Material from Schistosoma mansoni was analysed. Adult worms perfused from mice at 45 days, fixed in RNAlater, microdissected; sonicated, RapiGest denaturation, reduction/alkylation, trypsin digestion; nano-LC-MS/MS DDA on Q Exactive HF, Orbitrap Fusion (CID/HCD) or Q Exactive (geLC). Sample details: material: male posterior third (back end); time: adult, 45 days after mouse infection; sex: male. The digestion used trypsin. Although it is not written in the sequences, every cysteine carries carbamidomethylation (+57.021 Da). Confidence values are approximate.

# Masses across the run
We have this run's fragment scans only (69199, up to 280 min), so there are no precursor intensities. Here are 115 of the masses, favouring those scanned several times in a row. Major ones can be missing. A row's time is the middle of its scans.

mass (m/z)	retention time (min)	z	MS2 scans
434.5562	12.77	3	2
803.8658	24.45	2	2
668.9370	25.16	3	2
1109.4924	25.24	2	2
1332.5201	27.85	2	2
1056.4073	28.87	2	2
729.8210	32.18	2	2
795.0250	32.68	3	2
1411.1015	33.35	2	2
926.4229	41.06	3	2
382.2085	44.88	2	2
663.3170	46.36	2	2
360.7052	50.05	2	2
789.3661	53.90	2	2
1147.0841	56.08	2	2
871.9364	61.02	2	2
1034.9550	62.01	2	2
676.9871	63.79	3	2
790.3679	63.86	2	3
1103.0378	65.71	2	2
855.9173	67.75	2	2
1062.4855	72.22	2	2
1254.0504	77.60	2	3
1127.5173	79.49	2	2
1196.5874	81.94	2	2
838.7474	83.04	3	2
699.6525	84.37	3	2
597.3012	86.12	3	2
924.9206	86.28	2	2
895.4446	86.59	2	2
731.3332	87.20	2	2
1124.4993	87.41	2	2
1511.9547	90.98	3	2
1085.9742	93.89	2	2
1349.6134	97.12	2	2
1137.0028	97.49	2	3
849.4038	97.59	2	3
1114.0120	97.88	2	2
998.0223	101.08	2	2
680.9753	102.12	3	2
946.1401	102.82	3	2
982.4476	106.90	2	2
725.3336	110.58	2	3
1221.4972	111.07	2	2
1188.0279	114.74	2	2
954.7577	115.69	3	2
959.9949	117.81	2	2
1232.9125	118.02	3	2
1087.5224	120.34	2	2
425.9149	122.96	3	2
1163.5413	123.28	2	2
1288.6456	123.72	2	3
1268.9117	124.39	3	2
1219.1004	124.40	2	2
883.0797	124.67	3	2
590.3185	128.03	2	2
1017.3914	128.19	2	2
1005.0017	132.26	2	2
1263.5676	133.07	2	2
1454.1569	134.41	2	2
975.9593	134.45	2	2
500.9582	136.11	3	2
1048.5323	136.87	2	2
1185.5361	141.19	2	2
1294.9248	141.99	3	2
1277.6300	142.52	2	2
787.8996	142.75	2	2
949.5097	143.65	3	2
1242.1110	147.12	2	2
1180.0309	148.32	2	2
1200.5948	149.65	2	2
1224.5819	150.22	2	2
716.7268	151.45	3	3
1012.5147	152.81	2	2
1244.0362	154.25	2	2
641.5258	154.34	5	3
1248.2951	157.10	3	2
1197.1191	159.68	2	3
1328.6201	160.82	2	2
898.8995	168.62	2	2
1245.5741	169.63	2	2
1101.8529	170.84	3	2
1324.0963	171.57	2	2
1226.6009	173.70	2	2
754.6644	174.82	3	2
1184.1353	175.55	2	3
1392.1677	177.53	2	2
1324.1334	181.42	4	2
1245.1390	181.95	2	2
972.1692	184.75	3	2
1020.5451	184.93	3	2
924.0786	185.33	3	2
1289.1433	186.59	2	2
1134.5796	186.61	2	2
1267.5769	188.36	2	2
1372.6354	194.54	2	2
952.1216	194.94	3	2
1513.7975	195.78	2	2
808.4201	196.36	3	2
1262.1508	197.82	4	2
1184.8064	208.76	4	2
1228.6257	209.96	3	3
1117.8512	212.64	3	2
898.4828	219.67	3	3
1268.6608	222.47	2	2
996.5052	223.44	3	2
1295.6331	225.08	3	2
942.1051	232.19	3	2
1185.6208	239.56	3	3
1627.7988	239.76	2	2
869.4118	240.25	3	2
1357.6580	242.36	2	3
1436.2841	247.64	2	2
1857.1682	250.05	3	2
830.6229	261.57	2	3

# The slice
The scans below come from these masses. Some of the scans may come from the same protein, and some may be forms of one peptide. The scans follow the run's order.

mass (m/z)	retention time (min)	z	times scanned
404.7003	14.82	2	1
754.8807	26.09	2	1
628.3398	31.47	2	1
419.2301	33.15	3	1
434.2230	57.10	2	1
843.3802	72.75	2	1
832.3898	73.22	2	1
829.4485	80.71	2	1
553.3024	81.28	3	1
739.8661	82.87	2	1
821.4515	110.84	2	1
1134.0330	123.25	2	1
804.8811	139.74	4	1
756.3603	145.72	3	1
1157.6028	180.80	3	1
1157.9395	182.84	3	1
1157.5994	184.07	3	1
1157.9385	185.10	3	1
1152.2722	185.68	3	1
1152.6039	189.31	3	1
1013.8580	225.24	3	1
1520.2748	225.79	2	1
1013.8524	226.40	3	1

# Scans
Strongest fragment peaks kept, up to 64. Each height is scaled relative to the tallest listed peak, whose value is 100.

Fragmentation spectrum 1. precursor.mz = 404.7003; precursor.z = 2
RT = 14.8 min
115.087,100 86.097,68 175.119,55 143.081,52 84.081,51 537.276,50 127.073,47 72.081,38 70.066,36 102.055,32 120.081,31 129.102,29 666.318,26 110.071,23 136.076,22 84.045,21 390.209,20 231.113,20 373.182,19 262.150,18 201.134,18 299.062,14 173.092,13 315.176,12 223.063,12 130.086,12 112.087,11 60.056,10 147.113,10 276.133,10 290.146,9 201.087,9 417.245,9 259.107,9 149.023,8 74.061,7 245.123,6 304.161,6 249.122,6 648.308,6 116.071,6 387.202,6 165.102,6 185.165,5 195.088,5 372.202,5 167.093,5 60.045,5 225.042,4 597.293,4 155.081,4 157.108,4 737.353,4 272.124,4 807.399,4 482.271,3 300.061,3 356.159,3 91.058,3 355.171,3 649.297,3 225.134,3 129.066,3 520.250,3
Candidate peptides:
1. AAEFQSR - very strong, 99%
From: Thioredoxin peroxidase (TPx-2, Q9Y0D3)
What each peak is: 60.045 = imm. S, 84.045 = imm. E-H2O, 102.055 = imm. E, 112.087 = imm. R-NH3, 115.087 = a2+, 120.081 = imm. F, 143.081 = b2+, 157.108 = y1-H2O+, 175.119 = y1+, 245.123 = y2-NH3+, 262.150 = y2+, 272.124 = b3+, 372.202 = y3-H2O+, 373.182 = y3-NH3+, 390.209 = y3+, 520.250 = y4-NH3+, 537.276 = y4+, 648.308 = y5-H2O+, 649.297 = y5-NH3+, 666.318 = y5+, 737.353 = y6+

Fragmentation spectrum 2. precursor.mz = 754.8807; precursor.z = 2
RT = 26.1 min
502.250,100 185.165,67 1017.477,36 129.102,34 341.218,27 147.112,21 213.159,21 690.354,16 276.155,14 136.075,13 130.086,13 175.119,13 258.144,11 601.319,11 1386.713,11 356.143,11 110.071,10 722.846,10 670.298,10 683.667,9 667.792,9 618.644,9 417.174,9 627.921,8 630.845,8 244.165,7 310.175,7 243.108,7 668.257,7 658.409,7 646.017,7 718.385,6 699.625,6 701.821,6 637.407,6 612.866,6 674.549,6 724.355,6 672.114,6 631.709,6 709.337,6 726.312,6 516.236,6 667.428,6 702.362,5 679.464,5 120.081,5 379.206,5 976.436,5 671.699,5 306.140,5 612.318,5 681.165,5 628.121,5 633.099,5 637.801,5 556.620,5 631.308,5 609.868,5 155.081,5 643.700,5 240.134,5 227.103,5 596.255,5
Candidate peptides: unassigned

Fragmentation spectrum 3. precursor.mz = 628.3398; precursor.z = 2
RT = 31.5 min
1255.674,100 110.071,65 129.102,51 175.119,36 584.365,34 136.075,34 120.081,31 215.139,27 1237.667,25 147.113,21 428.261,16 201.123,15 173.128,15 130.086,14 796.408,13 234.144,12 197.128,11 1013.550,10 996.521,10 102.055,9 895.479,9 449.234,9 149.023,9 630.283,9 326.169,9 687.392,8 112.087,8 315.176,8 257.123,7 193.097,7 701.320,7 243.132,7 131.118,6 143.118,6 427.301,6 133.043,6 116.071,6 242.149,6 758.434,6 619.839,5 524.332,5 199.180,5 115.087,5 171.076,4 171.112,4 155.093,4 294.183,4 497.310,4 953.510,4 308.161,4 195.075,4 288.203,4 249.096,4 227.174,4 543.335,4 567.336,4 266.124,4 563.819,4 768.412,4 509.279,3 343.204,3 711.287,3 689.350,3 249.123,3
Candidate peptides:
1. Q[Deamidated]ITVNDRPVGR - strong, 95%
2. QITVNDRPVGR selected as M+1 - very weak, 5%
From: Thioredoxin peroxidase (TPx-2, Q9Y0D3)
What each peak is (first sequence): 102.055 = a1+, 112.087 = imm. R-NH3, 175.119 = y1+, 215.139 = a2+, 243.132 = b2+, 326.169 = b3-H2O+, 428.261 = y4+, 563.819 = y10++, 567.336 = y5-NH3+, 584.365 = y5+, 796.408 = y7-NH3+, 895.479 = y8-NH3+, 996.521 = y9-NH3+, 1013.550 = y9+, 1255.674 = parent+

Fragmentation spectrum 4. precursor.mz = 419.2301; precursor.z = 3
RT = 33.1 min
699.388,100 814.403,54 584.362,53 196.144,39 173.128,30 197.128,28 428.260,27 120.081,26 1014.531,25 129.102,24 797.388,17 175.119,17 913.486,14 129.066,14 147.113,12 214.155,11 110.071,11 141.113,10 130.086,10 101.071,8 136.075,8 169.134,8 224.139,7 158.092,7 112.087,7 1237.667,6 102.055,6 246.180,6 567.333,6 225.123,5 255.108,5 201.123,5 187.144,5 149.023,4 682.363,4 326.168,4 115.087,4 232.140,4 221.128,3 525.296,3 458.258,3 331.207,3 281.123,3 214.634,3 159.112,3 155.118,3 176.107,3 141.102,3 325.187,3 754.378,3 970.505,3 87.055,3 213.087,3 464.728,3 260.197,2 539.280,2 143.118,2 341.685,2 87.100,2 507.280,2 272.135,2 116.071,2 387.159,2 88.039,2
Same neutral mass as scan 3, in a different charge state, but 2 min later. A modification may sit on another residue here, which would move the fragments between the two sites. Shared peaks include that scan's y1+, y4+ and y5+.
Candidate peptides:
1. QITVN[Deamidated]DRPVGR - very strong, 99%
From: Thioredoxin peroxidase (TPx-2, Q9Y0D3)
What each peak is: 88.039 = imm. D, 101.071 = a1+, 112.087 = imm. R-NH3, 158.092 = y1-NH3+, 169.134 = internal-PV-CO, 173.128 = internal-TV-CO, 175.119 = y1+, 197.128 = internal-PV, 201.123 = internal-TV, 214.155 = a2+, 214.634 = y4++, 224.139 = b2-H2O+, 225.123 = b2-NH3+, 232.140 = y2+, 272.135 = internal-DR, 325.187 = b3-H2O+, 326.168 = b3-NH3+, 331.207 = y3+, 341.685 = y6-NH3++, 387.159 = internal-N[Deamidated]DR, 428.260 = y4+, 539.280 = b5-H2O+, 567.333 = y5-NH3+, 584.362 = y5+, 682.363 = y6-NH3+, 699.388 = y6+, 797.388 = y7-NH3+, 913.486 = y8+, 1014.531 = y9+

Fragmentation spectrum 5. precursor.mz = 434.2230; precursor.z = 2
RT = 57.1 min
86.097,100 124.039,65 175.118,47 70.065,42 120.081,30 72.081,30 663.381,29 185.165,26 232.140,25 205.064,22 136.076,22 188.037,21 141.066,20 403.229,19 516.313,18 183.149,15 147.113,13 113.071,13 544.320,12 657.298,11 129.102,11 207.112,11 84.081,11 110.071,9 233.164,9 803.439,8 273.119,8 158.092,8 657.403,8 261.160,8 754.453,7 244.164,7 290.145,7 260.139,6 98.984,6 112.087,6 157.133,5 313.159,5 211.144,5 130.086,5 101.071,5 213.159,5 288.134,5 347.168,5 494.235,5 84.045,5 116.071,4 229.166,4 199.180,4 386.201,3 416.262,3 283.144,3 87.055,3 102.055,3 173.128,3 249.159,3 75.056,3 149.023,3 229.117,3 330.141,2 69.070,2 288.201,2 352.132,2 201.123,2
Candidate peptides:
1. GM[Oxidation]FLIDR - very strong, 99%
From: Thioredoxin peroxidase (TPx-2, Q9Y0D3)
What each peak is: 86.097 = imm. L/I, 112.087 = imm. R-NH3, 120.081 = imm. F, 141.066 = b2-CH4SO+, 158.092 = y1-NH3+, 175.118 = y1+, 205.064 = b2+, 273.119 = y2-NH3+, 288.134 = b3-CH4SO+, 290.145 = y2+, 352.132 = b3+, 386.201 = y3-NH3+, 403.229 = y3+, 516.313 = y4+, 663.381 = y5+

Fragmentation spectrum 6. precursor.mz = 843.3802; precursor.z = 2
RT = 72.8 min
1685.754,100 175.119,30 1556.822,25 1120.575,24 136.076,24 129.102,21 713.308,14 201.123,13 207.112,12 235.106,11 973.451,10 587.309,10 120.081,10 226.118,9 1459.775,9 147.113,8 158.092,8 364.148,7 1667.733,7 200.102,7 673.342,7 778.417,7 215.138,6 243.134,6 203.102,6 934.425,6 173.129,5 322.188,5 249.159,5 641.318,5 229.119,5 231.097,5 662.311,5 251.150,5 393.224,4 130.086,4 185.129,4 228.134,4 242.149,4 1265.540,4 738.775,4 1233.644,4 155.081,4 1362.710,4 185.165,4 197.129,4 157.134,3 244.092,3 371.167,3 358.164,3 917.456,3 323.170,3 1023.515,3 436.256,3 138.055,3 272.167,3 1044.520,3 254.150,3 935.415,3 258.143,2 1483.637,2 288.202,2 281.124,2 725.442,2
Candidate peptides:
1. AYEVLDEQEGHAFR and a sodium ion in place of a proton (+21.982 Da), position not fixed by the fragments - strong, 90%
From: Thioredoxin peroxidase (TPx-2, Q9Y0D3)
What each peak is: 120.081 = imm. F, 136.076 = imm. Y, 158.092 = y1-NH3+, 175.119 = y1+, 207.112 = a2+, 235.106 = b2+, 322.188 = y2+, 364.148 = b3+, 393.224 = y3+, 587.309 = y5+, 713.308 = b6+, 973.451 = y8+, 1685.754 = parent+

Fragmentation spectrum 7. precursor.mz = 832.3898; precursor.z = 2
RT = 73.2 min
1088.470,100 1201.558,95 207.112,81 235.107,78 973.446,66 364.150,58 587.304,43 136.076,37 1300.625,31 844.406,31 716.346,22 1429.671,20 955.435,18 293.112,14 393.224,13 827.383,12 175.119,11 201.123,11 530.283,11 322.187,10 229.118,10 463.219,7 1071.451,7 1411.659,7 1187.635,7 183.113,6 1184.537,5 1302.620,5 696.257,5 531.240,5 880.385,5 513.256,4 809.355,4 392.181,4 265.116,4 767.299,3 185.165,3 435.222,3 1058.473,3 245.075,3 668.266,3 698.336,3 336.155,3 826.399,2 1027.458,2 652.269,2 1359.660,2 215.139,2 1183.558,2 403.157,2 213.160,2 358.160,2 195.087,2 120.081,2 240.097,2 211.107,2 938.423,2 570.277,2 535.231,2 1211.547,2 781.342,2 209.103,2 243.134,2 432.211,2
Compared with scan 6, the neutral mass is about 21.98 Da lighter. Shared peaks include that scan's b2+, b3+, y1+, y2+, y3+, y5+ and y8+.
Candidate peptides:
1. AYEVLDEQEGHAFR - very strong, 99%
From: Thioredoxin peroxidase (TPx-2, Q9Y0D3)
What each peak is: 120.081 = imm. F, 136.076 = imm. Y, 175.119 = y1+, 185.165 = internal-VL-CO, 195.087 = internal-GH, 201.123 = internal-EV-CO, 207.112 = a2+, 209.103 = internal-HA, 211.107 = internal-EV-H2O, 213.160 = internal-VL, 229.118 = internal-EV, 235.107 = b2+, 245.075 = internal-DE, 265.116 = internal-YE-CO, 293.112 = internal-YE, 322.187 = y2+, 336.155 = a3+, 358.160 = internal-LDE, 364.150 = b3+, 392.181 = internal-YEV, 393.224 = y3+, 435.222 = a4+, 463.219 = b4+, 513.256 = y4-NH3+, 530.283 = y4+, 570.277 = y5-NH3+, 587.304 = y5+, 698.336 = y6-H2O+, 716.346 = y6+, 826.399 = y7-H2O+, 827.383 = y7-NH3+, 844.406 = y7+, 955.435 = y8-H2O+, 973.446 = y8+, 1071.451 = y9-NH3+, 1088.470 = y9+, 1183.558 = y10-H2O+, 1184.537 = y10-NH3+, 1201.558 = y10+, 1300.625 = y11+, 1411.659 = y12-H2O+, 1429.671 = y12+

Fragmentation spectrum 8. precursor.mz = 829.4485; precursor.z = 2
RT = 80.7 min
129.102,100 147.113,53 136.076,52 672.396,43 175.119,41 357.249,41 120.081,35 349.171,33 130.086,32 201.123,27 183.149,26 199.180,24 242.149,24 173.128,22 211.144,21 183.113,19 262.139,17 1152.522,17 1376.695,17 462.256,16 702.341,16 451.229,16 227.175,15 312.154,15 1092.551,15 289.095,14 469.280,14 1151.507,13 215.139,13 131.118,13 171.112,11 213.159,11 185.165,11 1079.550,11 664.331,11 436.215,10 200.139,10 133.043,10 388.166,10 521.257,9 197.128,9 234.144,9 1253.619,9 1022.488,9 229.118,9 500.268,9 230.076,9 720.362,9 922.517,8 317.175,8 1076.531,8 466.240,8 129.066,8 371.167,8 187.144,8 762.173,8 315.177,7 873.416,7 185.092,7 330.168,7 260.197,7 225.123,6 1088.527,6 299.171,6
Candidate peptides:
1. KAGGLGQM[Oxidation]NIPLLSDK - strong, 90%
From: Thioredoxin peroxidase (TPx-2, Q9Y0D3)
What each peak is: 129.102 = y1-H2O+, 130.086 = y1-NH3+, 147.113 = y1+, 183.113 = b2-NH3+, 200.139 = b2+, 262.139 = y2+, 299.171 = internal-LGQ, 349.171 = y3+, 462.256 = y4+, 672.396 = y6+, 873.416 = b9+

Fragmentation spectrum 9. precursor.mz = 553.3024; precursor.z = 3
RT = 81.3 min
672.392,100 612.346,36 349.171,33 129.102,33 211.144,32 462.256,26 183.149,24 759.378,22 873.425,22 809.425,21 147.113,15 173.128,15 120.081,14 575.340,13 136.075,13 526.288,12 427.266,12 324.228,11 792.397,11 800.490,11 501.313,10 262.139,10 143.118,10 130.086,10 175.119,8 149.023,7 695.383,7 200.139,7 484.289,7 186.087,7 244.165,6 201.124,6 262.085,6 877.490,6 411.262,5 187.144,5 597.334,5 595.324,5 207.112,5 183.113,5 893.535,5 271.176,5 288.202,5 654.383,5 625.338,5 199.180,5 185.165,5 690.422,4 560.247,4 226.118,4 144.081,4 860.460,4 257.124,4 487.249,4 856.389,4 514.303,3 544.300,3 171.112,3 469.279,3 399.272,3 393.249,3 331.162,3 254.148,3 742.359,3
The same neutral mass as scan 8, at another charge. Recurring here: scan 8's b2+, b9+, y1+, y2+, y3+, y4+ and y6+.
Candidate peptides:
1. KAGGLGQM[Oxidation]NIPLLSDK - very strong, 99%
From: Thioredoxin peroxidase (TPx-2, Q9Y0D3)
What each peak is: 120.081 = b3-H2O++, 129.102 = y1-H2O+, 130.086 = y1-NH3+, 143.118 = internal-GL-CO, 147.113 = y1+, 171.112 = internal-GL, 173.128 = internal-LS-CO, 183.113 = b2-NH3+, 183.149 = internal-IP-CO, 186.087 = internal-GQ, 200.139 = b2+, 201.124 = internal-LS, 211.144 = internal-IP, 262.085 = internal-M[Oxidation]N, 262.139 = y2+, 324.228 = internal-IPL, 331.162 = y3-H2O+, 349.171 = y3+, 399.272 = a5+, 411.262 = internal-PLLS, 427.266 = b5+, 462.256 = y4+, 484.289 = b6+, 526.288 = internal-PLLSD, 575.340 = y5+, 595.324 = b7-NH3+, 612.346 = b7+, 654.383 = y6-H2O+, 672.392 = y6+, 695.383 = b8-CH4SO+, 742.359 = b8-NH3+, 759.378 = b8+, 809.425 = b9-CH4SO+, 873.425 = b9+

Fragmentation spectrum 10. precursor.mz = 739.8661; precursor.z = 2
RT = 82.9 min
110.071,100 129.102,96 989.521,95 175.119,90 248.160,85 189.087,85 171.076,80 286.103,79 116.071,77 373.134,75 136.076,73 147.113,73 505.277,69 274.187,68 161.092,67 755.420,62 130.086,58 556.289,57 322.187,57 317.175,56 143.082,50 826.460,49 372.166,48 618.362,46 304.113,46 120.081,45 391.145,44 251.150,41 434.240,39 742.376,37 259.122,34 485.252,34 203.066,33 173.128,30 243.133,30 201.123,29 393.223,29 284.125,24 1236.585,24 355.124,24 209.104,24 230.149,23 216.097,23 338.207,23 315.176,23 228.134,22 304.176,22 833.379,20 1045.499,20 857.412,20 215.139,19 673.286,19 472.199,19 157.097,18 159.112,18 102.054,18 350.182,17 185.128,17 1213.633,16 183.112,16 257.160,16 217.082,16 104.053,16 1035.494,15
Candidate peptides:
1. STDSVYAHLAWTK - very strong, 99%
From: Thioredoxin peroxidase (TPx-2, Q9Y0D3)
What each peak is: 110.071 = imm. H, 129.102 = y1-H2O+, 130.086 = y1-NH3+, 136.076 = imm. Y, 147.113 = y1+, 161.092 = a2+, 171.076 = b2-H2O+, 185.128 = internal-LA, 189.087 = b2+, 203.066 = internal-DS, 209.104 = internal-AH, 217.082 = internal-TD, 230.149 = y2-H2O+, 248.160 = y2+, 251.150 = internal-HL, 286.103 = b3-H2O+, 304.113 = b3+, 322.187 = internal-AHL, 372.166 = internal-YAH, 373.134 = b4-H2O+, 391.145 = b4+, 393.223 = internal-AHLA, 434.240 = y3+, 472.199 = b5-H2O+, 485.252 = internal-YAHL, 505.277 = y4+, 618.362 = y5+, 755.420 = y6+, 826.460 = y7+, 989.521 = y8+, 1045.499 = b10+

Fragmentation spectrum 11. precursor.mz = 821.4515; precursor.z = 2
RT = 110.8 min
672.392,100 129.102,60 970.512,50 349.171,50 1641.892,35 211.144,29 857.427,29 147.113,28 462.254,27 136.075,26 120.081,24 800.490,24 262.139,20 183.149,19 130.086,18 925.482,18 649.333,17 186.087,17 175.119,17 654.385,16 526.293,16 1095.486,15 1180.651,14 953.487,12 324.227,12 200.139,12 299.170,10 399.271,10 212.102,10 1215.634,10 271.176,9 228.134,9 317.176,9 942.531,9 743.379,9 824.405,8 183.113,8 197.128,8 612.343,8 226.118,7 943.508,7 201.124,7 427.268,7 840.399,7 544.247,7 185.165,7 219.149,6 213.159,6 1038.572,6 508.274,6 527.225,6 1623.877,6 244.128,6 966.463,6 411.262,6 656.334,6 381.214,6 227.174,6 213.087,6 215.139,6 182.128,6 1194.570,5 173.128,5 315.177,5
Against scan 8, the neutral mass is about 15.99 Da lighter. Shared peaks include that scan's b2+, y1+, y2+, y3+, y4+ and y6+. Shifted by that mass: scan 8's b9+ to 857.427.
Candidate peptides:
1. KAGGLGQMNIPLLSDK - very strong, 99%
From: Thioredoxin peroxidase (TPx-2, Q9Y0D3)
What each peak is: 129.102 = y1-H2O+, 130.086 = y1-NH3+, 147.113 = y1+, 173.128 = internal-LS-CO, 182.128 = b2-H2O+, 183.113 = b2-NH3+, 183.149 = internal-IP-CO, 186.087 = internal-GQ, 200.139 = b2+, 201.124 = internal-LS, 211.144 = internal-IP, 227.174 = internal-LL, 228.134 = internal-NI, 244.128 = y2-H2O+, 262.139 = y2+, 299.170 = internal-LGQ, 324.227 = internal-IPL, 349.171 = y3+, 399.271 = a5+, 411.262 = internal-PLLS, 427.268 = b5+, 462.254 = y4+, 612.343 = b7+, 654.385 = y6-H2O+, 672.392 = y6+, 743.379 = b8+, 840.399 = b9-NH3+, 857.427 = b9+, 953.487 = b10-NH3+, 970.512 = b10+, 1180.651 = b12+, 1215.634 = y11+, 1641.892 = parent+

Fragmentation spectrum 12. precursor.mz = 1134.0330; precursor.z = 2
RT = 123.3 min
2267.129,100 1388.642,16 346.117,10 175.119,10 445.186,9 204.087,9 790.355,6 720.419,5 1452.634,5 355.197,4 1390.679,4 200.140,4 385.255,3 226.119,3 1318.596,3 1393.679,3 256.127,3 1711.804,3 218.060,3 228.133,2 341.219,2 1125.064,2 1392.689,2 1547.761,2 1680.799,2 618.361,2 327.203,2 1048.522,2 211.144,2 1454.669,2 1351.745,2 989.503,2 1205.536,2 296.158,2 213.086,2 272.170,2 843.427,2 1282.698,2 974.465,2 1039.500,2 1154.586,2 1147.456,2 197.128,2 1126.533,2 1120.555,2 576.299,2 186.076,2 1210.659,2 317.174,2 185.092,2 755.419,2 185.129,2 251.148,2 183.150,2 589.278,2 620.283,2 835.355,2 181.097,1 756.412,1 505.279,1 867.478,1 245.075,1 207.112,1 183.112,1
Compared with scan 10, this peptide measures about 788.33 Da heavier. Shared peaks include scan 10's y4+, y5+ and y6+.
Candidate peptides:
1. GCQVIACSTDSVYAHLAWTK - strong, 90%
From: Thioredoxin peroxidase (TPx-2, Q9Y0D3)
What each peak is: 218.060 = b2+, 346.117 = b3+, 445.186 = b4+, 505.279 = y4+, 618.361 = y5+, 755.419 = y6+

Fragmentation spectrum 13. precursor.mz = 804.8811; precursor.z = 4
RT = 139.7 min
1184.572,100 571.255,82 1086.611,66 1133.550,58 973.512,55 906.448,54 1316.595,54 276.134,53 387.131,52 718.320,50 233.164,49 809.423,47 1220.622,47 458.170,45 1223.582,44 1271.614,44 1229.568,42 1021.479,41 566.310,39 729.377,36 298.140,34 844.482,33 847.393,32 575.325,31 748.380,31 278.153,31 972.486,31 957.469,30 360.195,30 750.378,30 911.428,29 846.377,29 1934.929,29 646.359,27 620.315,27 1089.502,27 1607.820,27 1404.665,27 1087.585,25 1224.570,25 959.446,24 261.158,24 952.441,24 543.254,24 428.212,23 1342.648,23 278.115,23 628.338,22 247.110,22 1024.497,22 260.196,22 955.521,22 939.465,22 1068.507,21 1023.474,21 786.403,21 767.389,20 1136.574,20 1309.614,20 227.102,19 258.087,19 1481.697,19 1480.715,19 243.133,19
Candidate peptides:
1. IVDAINQLNSSLEKCTSRCDM[Oxidation]YGLLGVSG - very weak, 25%
2. TSGASPSAYFVDANISNLDNNNQFYHELK - very weak, 10%
What each peak is (first sequence): 846.377 = y15++

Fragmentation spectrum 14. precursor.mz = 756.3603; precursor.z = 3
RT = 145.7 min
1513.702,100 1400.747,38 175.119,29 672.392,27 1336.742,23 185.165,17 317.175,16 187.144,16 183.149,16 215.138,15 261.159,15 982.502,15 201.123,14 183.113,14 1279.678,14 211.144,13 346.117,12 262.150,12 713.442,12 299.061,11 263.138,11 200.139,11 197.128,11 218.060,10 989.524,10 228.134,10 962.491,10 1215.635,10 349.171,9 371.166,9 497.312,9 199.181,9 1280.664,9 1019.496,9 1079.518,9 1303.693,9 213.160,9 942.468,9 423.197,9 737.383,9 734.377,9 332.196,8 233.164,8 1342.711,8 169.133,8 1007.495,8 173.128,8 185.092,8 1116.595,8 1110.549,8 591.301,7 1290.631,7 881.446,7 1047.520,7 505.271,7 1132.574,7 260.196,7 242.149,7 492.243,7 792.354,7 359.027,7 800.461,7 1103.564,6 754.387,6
The same neutral mass as scan 12, at another charge, but 22 min later. The peaks in common include scan 12's b2+, b3+ and y4+.
Candidate peptides:
1. GCQVIACSTDSVYAHLAWTK - strong, 90%
From: Thioredoxin peroxidase (TPx-2, Q9Y0D3)
What each peak is: 218.060 = b2+, 346.117 = b3+, 505.271 = y4+, 989.524 = y8+, 1290.631 = y11+

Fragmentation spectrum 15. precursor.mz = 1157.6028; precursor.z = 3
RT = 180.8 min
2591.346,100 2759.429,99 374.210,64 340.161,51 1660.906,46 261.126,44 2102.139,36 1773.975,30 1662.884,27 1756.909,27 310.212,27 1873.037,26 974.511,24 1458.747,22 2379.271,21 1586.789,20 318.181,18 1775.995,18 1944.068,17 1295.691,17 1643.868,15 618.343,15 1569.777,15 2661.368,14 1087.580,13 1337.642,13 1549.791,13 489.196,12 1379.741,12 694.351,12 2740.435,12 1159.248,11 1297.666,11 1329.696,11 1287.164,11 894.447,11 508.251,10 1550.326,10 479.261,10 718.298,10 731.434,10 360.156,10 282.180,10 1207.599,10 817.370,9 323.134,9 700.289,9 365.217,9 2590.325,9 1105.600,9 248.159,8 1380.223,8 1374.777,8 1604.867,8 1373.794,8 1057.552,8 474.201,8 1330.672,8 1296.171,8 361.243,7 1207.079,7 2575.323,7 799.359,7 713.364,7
Candidate peptides:
1. M[Oxidation]LLPNQPAPDFEGTAVIGTELRPISLSQFQGK - strong, 90%
From: Thioredoxin peroxidase (TPx-2, Q9Y0D3)
What each peak is: 261.126 = b2+, 310.212 = b3-CH4SO+, 340.161 = internal-PNQ, 360.156 = internal-PDF, 374.210 = b3+, 479.261 = y4+, 489.196 = internal-PDFE, 508.251 = internal-PNQPA, 694.351 = y6+, 713.364 = b6+, 1087.580 = y10-NH3+, 1287.164 = y24-NH3++, 1295.691 = y24++, 1373.794 = y12+, 1379.741 = y26++, 1380.223 = b26-H2O++, 1643.868 = y15-NH3+, 1660.906 = y15+, 1773.975 = y16+, 1873.037 = y17+, 1944.068 = y18+, 2102.139 = y20+, 2590.325 = y24+, 2661.368 = y25+, 2740.435 = y26-H2O+, 2759.429 = b26-H2O+

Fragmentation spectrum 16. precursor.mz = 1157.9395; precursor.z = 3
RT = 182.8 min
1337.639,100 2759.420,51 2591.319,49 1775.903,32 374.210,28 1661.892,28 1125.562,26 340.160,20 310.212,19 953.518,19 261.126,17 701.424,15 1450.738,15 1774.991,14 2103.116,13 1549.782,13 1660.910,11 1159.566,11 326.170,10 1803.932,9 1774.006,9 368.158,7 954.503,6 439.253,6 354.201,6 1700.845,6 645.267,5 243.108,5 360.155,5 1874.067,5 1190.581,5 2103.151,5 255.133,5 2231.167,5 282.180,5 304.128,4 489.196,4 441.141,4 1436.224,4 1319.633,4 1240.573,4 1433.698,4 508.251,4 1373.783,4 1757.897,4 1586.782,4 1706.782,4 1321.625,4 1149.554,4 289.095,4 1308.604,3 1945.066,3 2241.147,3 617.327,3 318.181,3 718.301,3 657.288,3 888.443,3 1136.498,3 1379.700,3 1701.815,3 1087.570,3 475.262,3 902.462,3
Candidate peptides:
1. M[Oxidation]LLPNQPAPDFEGTAVIGTELRPISLSQ[Deamidated]FQGK - very weak, 20%
2. M[Oxidation]LLPNQPAPDFEGTAVIGTELRPISLSQFQ[Deamidated]GK - very weak, 15%
From: Thioredoxin peroxidase (TPx-2, Q9Y0D3), if the peptide is right
What each peak is (first sequence): 261.126 = b2+, 310.212 = b3-CH4SO+, 340.160 = internal-PNQ, 360.155 = internal-PDF, 374.210 = b3+, 489.196 = internal-PDFE, 508.251 = internal-PNQPA, 657.288 = internal-PAPDFE, 1087.570 = y10-H2O+, 1549.782 = y29++, 1661.892 = y15+, 1774.991 = y16+, 1803.932 = b18-CH4SO+, 1874.067 = y17+, 1945.066 = y18+, 2103.151 = y20+, 2591.319 = y24+, 2759.420 = y26+

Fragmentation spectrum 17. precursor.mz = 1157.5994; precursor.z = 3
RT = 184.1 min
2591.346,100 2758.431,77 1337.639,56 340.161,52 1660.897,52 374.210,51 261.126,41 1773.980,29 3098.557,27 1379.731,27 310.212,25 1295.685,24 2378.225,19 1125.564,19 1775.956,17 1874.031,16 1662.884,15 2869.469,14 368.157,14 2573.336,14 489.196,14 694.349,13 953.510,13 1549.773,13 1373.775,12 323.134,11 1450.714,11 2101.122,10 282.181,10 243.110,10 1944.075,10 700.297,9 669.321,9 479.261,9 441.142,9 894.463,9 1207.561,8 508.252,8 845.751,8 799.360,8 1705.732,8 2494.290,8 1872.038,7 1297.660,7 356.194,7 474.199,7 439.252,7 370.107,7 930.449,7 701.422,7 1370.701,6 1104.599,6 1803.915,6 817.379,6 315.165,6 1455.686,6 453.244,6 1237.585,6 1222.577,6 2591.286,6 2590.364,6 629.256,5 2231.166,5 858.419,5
Same precursor as scan 15, but 3 min later. The peaks in common include scan 15's y6+, y12+, y15+, y16+, y18+, y24+, y24++ and y26++.
Candidate peptides:
1. M[Oxidation]LLPNQPAPDFEGTAVIGTELRPISLSQFQGK - strong, 90%
From: Thioredoxin peroxidase (TPx-2, Q9Y0D3)
What each peak is: 243.110 = internal-NQ, 261.126 = b2+, 310.212 = b3-CH4SO+, 315.165 = y3-NH3+, 340.161 = internal-PNQ, 356.194 = b3-H2O+, 374.210 = b3+, 453.244 = internal-LPNQ, 479.261 = y4+, 489.196 = internal-PDFE, 508.252 = internal-PNQPA, 694.349 = y6+, 894.463 = y8+, 1104.599 = y10+, 1222.577 = b11-H2O+, 1295.685 = y24++, 1370.701 = y26-H2O++, 1373.775 = y12+, 1379.731 = y26++, 1660.897 = y15+, 1773.980 = y16+, 1803.915 = b18-CH4SO+, 1944.075 = y18+, 2231.166 = y21+, 2378.225 = y22+, 2573.336 = y24-NH3+, 2590.364 = y24+, 2758.431 = y26+, 2869.469 = y27-NH3+

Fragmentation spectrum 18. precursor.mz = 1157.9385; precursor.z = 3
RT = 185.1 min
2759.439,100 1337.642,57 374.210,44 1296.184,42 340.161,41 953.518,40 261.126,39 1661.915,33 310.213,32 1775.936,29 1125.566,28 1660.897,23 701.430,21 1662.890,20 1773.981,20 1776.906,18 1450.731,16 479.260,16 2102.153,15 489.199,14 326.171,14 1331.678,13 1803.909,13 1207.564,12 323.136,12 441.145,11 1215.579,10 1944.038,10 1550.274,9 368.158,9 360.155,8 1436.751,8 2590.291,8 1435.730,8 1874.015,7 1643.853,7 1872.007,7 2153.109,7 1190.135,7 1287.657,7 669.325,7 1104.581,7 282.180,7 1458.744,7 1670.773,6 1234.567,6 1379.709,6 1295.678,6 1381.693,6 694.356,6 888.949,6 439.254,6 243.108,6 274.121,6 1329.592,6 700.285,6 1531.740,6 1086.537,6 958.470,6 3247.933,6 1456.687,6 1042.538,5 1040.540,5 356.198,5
Candidate peptides: no peptide assigned

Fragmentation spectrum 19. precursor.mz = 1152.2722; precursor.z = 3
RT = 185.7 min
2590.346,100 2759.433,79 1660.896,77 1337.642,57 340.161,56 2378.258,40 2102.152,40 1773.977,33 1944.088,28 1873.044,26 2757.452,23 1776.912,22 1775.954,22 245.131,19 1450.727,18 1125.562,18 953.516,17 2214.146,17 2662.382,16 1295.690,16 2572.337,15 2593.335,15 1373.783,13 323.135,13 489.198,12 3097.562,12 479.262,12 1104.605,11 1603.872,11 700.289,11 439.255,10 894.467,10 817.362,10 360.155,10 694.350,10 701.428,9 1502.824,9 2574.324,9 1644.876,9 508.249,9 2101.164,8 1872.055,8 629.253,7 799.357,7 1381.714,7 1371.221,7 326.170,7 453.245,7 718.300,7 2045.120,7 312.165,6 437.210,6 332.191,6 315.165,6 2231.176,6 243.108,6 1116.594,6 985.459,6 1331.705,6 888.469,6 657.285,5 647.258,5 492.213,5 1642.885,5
Relative to scan 17, the neutral mass is about 15.98 Da lighter. Shared peaks include that scan's y10+, y12+, y15+, y16+, y18+, y21+, y22+ and y24+.
Candidate peptides:
1. MLLPNQPAPDFEGTAVIGTELRPISLSQFQGK - very strong, 99%
From: Thioredoxin peroxidase (TPx-2, Q9Y0D3)
What each peak is: 243.108 = internal-NQ, 245.131 = b2+, 315.165 = y3-NH3+, 332.191 = y3+, 340.161 = internal-PNQ, 360.155 = internal-PDF, 437.210 = internal-PNQP, 453.245 = internal-LPNQ, 479.262 = y4+, 489.198 = internal-PDFE, 508.249 = internal-PNQPA, 657.285 = internal-PAPDFE, 694.350 = y6+, 894.467 = y8+, 1104.605 = y10+, 1371.221 = y26-NH3++, 1373.783 = y12+, 1502.824 = y13+, 1603.872 = y14+, 1642.885 = y15-H2O+, 1660.896 = y15+, 1773.977 = y16+, 1776.912 = b17-H2O+, 1873.044 = y17+, 1944.088 = y18+, 2045.120 = y19+, 2102.152 = y20+, 2214.146 = y21-NH3+, 2231.176 = y21+, 2378.258 = y22+, 2572.337 = y24-H2O+, 2590.346 = y24+, 3097.562 = y29+

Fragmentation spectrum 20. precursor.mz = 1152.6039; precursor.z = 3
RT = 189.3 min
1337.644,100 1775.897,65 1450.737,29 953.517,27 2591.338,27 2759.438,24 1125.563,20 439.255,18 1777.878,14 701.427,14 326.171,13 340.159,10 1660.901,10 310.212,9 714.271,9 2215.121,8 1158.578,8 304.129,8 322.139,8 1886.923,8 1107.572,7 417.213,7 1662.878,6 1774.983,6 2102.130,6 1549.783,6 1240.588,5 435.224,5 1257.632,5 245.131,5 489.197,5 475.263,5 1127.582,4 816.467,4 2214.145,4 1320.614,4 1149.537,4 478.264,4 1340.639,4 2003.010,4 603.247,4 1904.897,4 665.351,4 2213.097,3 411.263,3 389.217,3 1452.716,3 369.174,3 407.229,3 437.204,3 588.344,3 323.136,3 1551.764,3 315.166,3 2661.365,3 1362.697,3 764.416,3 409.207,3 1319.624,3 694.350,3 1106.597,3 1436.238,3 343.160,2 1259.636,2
Candidate peptides: none found

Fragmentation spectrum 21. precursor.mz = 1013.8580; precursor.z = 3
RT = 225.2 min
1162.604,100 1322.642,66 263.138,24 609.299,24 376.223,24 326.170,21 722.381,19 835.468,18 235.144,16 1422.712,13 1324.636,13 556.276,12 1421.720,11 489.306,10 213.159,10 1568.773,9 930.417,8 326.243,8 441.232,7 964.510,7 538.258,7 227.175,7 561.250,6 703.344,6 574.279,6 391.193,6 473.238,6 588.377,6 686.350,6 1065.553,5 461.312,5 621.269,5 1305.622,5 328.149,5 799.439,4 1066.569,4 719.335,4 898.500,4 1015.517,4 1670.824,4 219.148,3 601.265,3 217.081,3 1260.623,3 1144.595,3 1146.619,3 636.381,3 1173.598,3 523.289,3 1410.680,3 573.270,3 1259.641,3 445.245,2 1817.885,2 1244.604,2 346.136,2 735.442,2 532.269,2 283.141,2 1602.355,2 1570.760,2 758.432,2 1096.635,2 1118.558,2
Candidate peptides:
1. YVLLVFYPLDFTFVCPTELIAFSER - very strong, 99%
From: Thioredoxin peroxidase (TPx-2, Q9Y0D3)
What each peak is: 213.159 = internal-VL, 217.081 = internal-SE, 227.175 = internal-LL, 235.144 = a2+, 263.138 = b2+, 326.170 = internal-PLD, 326.243 = internal-VLL, 328.149 = internal-PTE, 376.223 = b3+, 391.193 = y3+, 441.232 = internal-PTEL, 461.312 = a4+, 473.238 = internal-PLDF, 489.306 = b4+, 523.289 = internal-LVFY, 538.258 = y4+, 588.377 = b5+, 609.299 = y5+, 722.381 = y6+, 735.442 = b6+, 835.468 = y7+, 898.500 = b7+, 964.510 = y8+, 1065.553 = y9+, 1144.595 = y10-H2O+, 1162.604 = y10+, 1305.622 = y11-NH3+, 1322.642 = y11+, 1421.720 = y12+, 1422.712 = y12+ M+1, 1568.773 = y13+

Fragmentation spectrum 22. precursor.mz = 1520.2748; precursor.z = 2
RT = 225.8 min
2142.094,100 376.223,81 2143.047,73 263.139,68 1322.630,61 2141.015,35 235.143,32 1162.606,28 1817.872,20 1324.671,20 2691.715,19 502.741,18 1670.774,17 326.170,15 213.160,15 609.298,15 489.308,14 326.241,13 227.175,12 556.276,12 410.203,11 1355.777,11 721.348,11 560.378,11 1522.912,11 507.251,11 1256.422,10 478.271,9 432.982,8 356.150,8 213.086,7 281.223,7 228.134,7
The same neutral mass as scan 21, in a different charge state. Recurring here: that scan's b2+, b3+, b4+, y5+, y10+ and y11+.
Candidate peptides:
1. YVLLVFYPLDFTFVCPTELIAFSER - strong, 90%
From: Thioredoxin peroxidase (TPx-2, Q9Y0D3)
What each peak is: 213.160 = internal-VL, 227.175 = internal-LL, 235.143 = a2+, 263.139 = b2+, 326.170 = internal-PLD, 376.223 = b3+, 489.308 = b4+, 609.298 = y5+, 1162.606 = y10+, 1322.630 = y11+

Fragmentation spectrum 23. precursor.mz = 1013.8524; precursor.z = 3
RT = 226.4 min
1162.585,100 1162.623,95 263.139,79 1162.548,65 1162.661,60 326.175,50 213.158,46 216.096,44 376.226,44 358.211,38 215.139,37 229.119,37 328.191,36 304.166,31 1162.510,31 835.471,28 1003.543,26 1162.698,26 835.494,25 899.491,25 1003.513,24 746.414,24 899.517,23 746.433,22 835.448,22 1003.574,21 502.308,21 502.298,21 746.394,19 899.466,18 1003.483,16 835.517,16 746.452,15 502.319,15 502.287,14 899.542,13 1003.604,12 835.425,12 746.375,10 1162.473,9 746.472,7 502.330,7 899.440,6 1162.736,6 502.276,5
Same neutral mass as scan 22, in a different charge state. Recurring here: scan 22's b2+, b3+ and y10+.
Candidate peptides:
1. YVLLVFYPLDFTFVCPTELIAFSER - strong, 90%
From: Thioredoxin peroxidase (TPx-2, Q9Y0D3)
What each peak is: 263.139 = b2+, 304.166 = y2+, 326.175 = internal-PLD, 358.211 = b3-H2O+, 376.226 = b3+, 835.425 = y14++, 835.471 = y7+, 1162.623 = y10+

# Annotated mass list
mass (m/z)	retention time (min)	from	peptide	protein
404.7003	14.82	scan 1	AAEFQSR	TPx-2
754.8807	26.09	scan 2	unassigned	-
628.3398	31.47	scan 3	Q[Deamidated]ITVNDRPVGR	TPx-2
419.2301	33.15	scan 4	QITVN[Deamidated]DRPVGR	TPx-2
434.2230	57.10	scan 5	GM[Oxidation]FLIDR	TPx-2
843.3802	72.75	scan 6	AYEVLDEQEGHAFR + a sodium ion in place of a proton (+21.982 Da) (site open)	TPx-2
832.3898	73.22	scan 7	AYEVLDEQEGHAFR	TPx-2
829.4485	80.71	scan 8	KAGGLGQM[Oxidation]NIPLLSDK	TPx-2
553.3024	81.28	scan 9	KAGGLGQM[Oxidation]NIPLLSDK	TPx-2
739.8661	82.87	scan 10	STDSVYAHLAWTK	TPx-2
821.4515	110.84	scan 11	KAGGLGQMNIPLLSDK	TPx-2
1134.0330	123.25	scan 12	GCQVIACSTDSVYAHLAWTK	TPx-2
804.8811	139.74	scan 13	IVDAINQLNSSLEKCTSRCDM[Oxidation]YGLLGVSG (only a guess)	-
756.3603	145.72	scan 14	GCQVIACSTDSVYAHLAWTK	TPx-2
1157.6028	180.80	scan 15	M[Oxidation]LLPNQPAPDFEGTAVIGTELRPISLSQFQGK	TPx-2
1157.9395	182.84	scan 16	M[Oxidation]LLPNQPAPDFEGTAVIGTELRPISLSQ[Deamidated]FQGK (only a guess)	TPx-2, if the peptide is right
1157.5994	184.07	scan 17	M[Oxidation]LLPNQPAPDFEGTAVIGTELRPISLSQFQGK	TPx-2
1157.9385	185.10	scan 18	unassigned	-
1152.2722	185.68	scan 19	MLLPNQPAPDFEGTAVIGTELRPISLSQFQGK	TPx-2
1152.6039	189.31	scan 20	unassigned	-
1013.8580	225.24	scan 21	YVLLVFYPLDFTFVCPTELIAFSER	TPx-2
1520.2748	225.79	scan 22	YVLLVFYPLDFTFVCPTELIAFSER	TPx-2
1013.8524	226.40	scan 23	YVLLVFYPLDFTFVCPTELIAFSER	TPx-2

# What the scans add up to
- Scans 1, 3, 4, 5, 6, 7, 8, 9, 10, 11, 12, 14, 15, 17, 19, 21, 22 and 23: 9 peptides of Thioredoxin peroxidase (TPx-2, Q9Y0D3). These scans cover residues 1-84, 88-103, 110-130 and 136-146 of its 194 residues. Scan 16 may belong here too.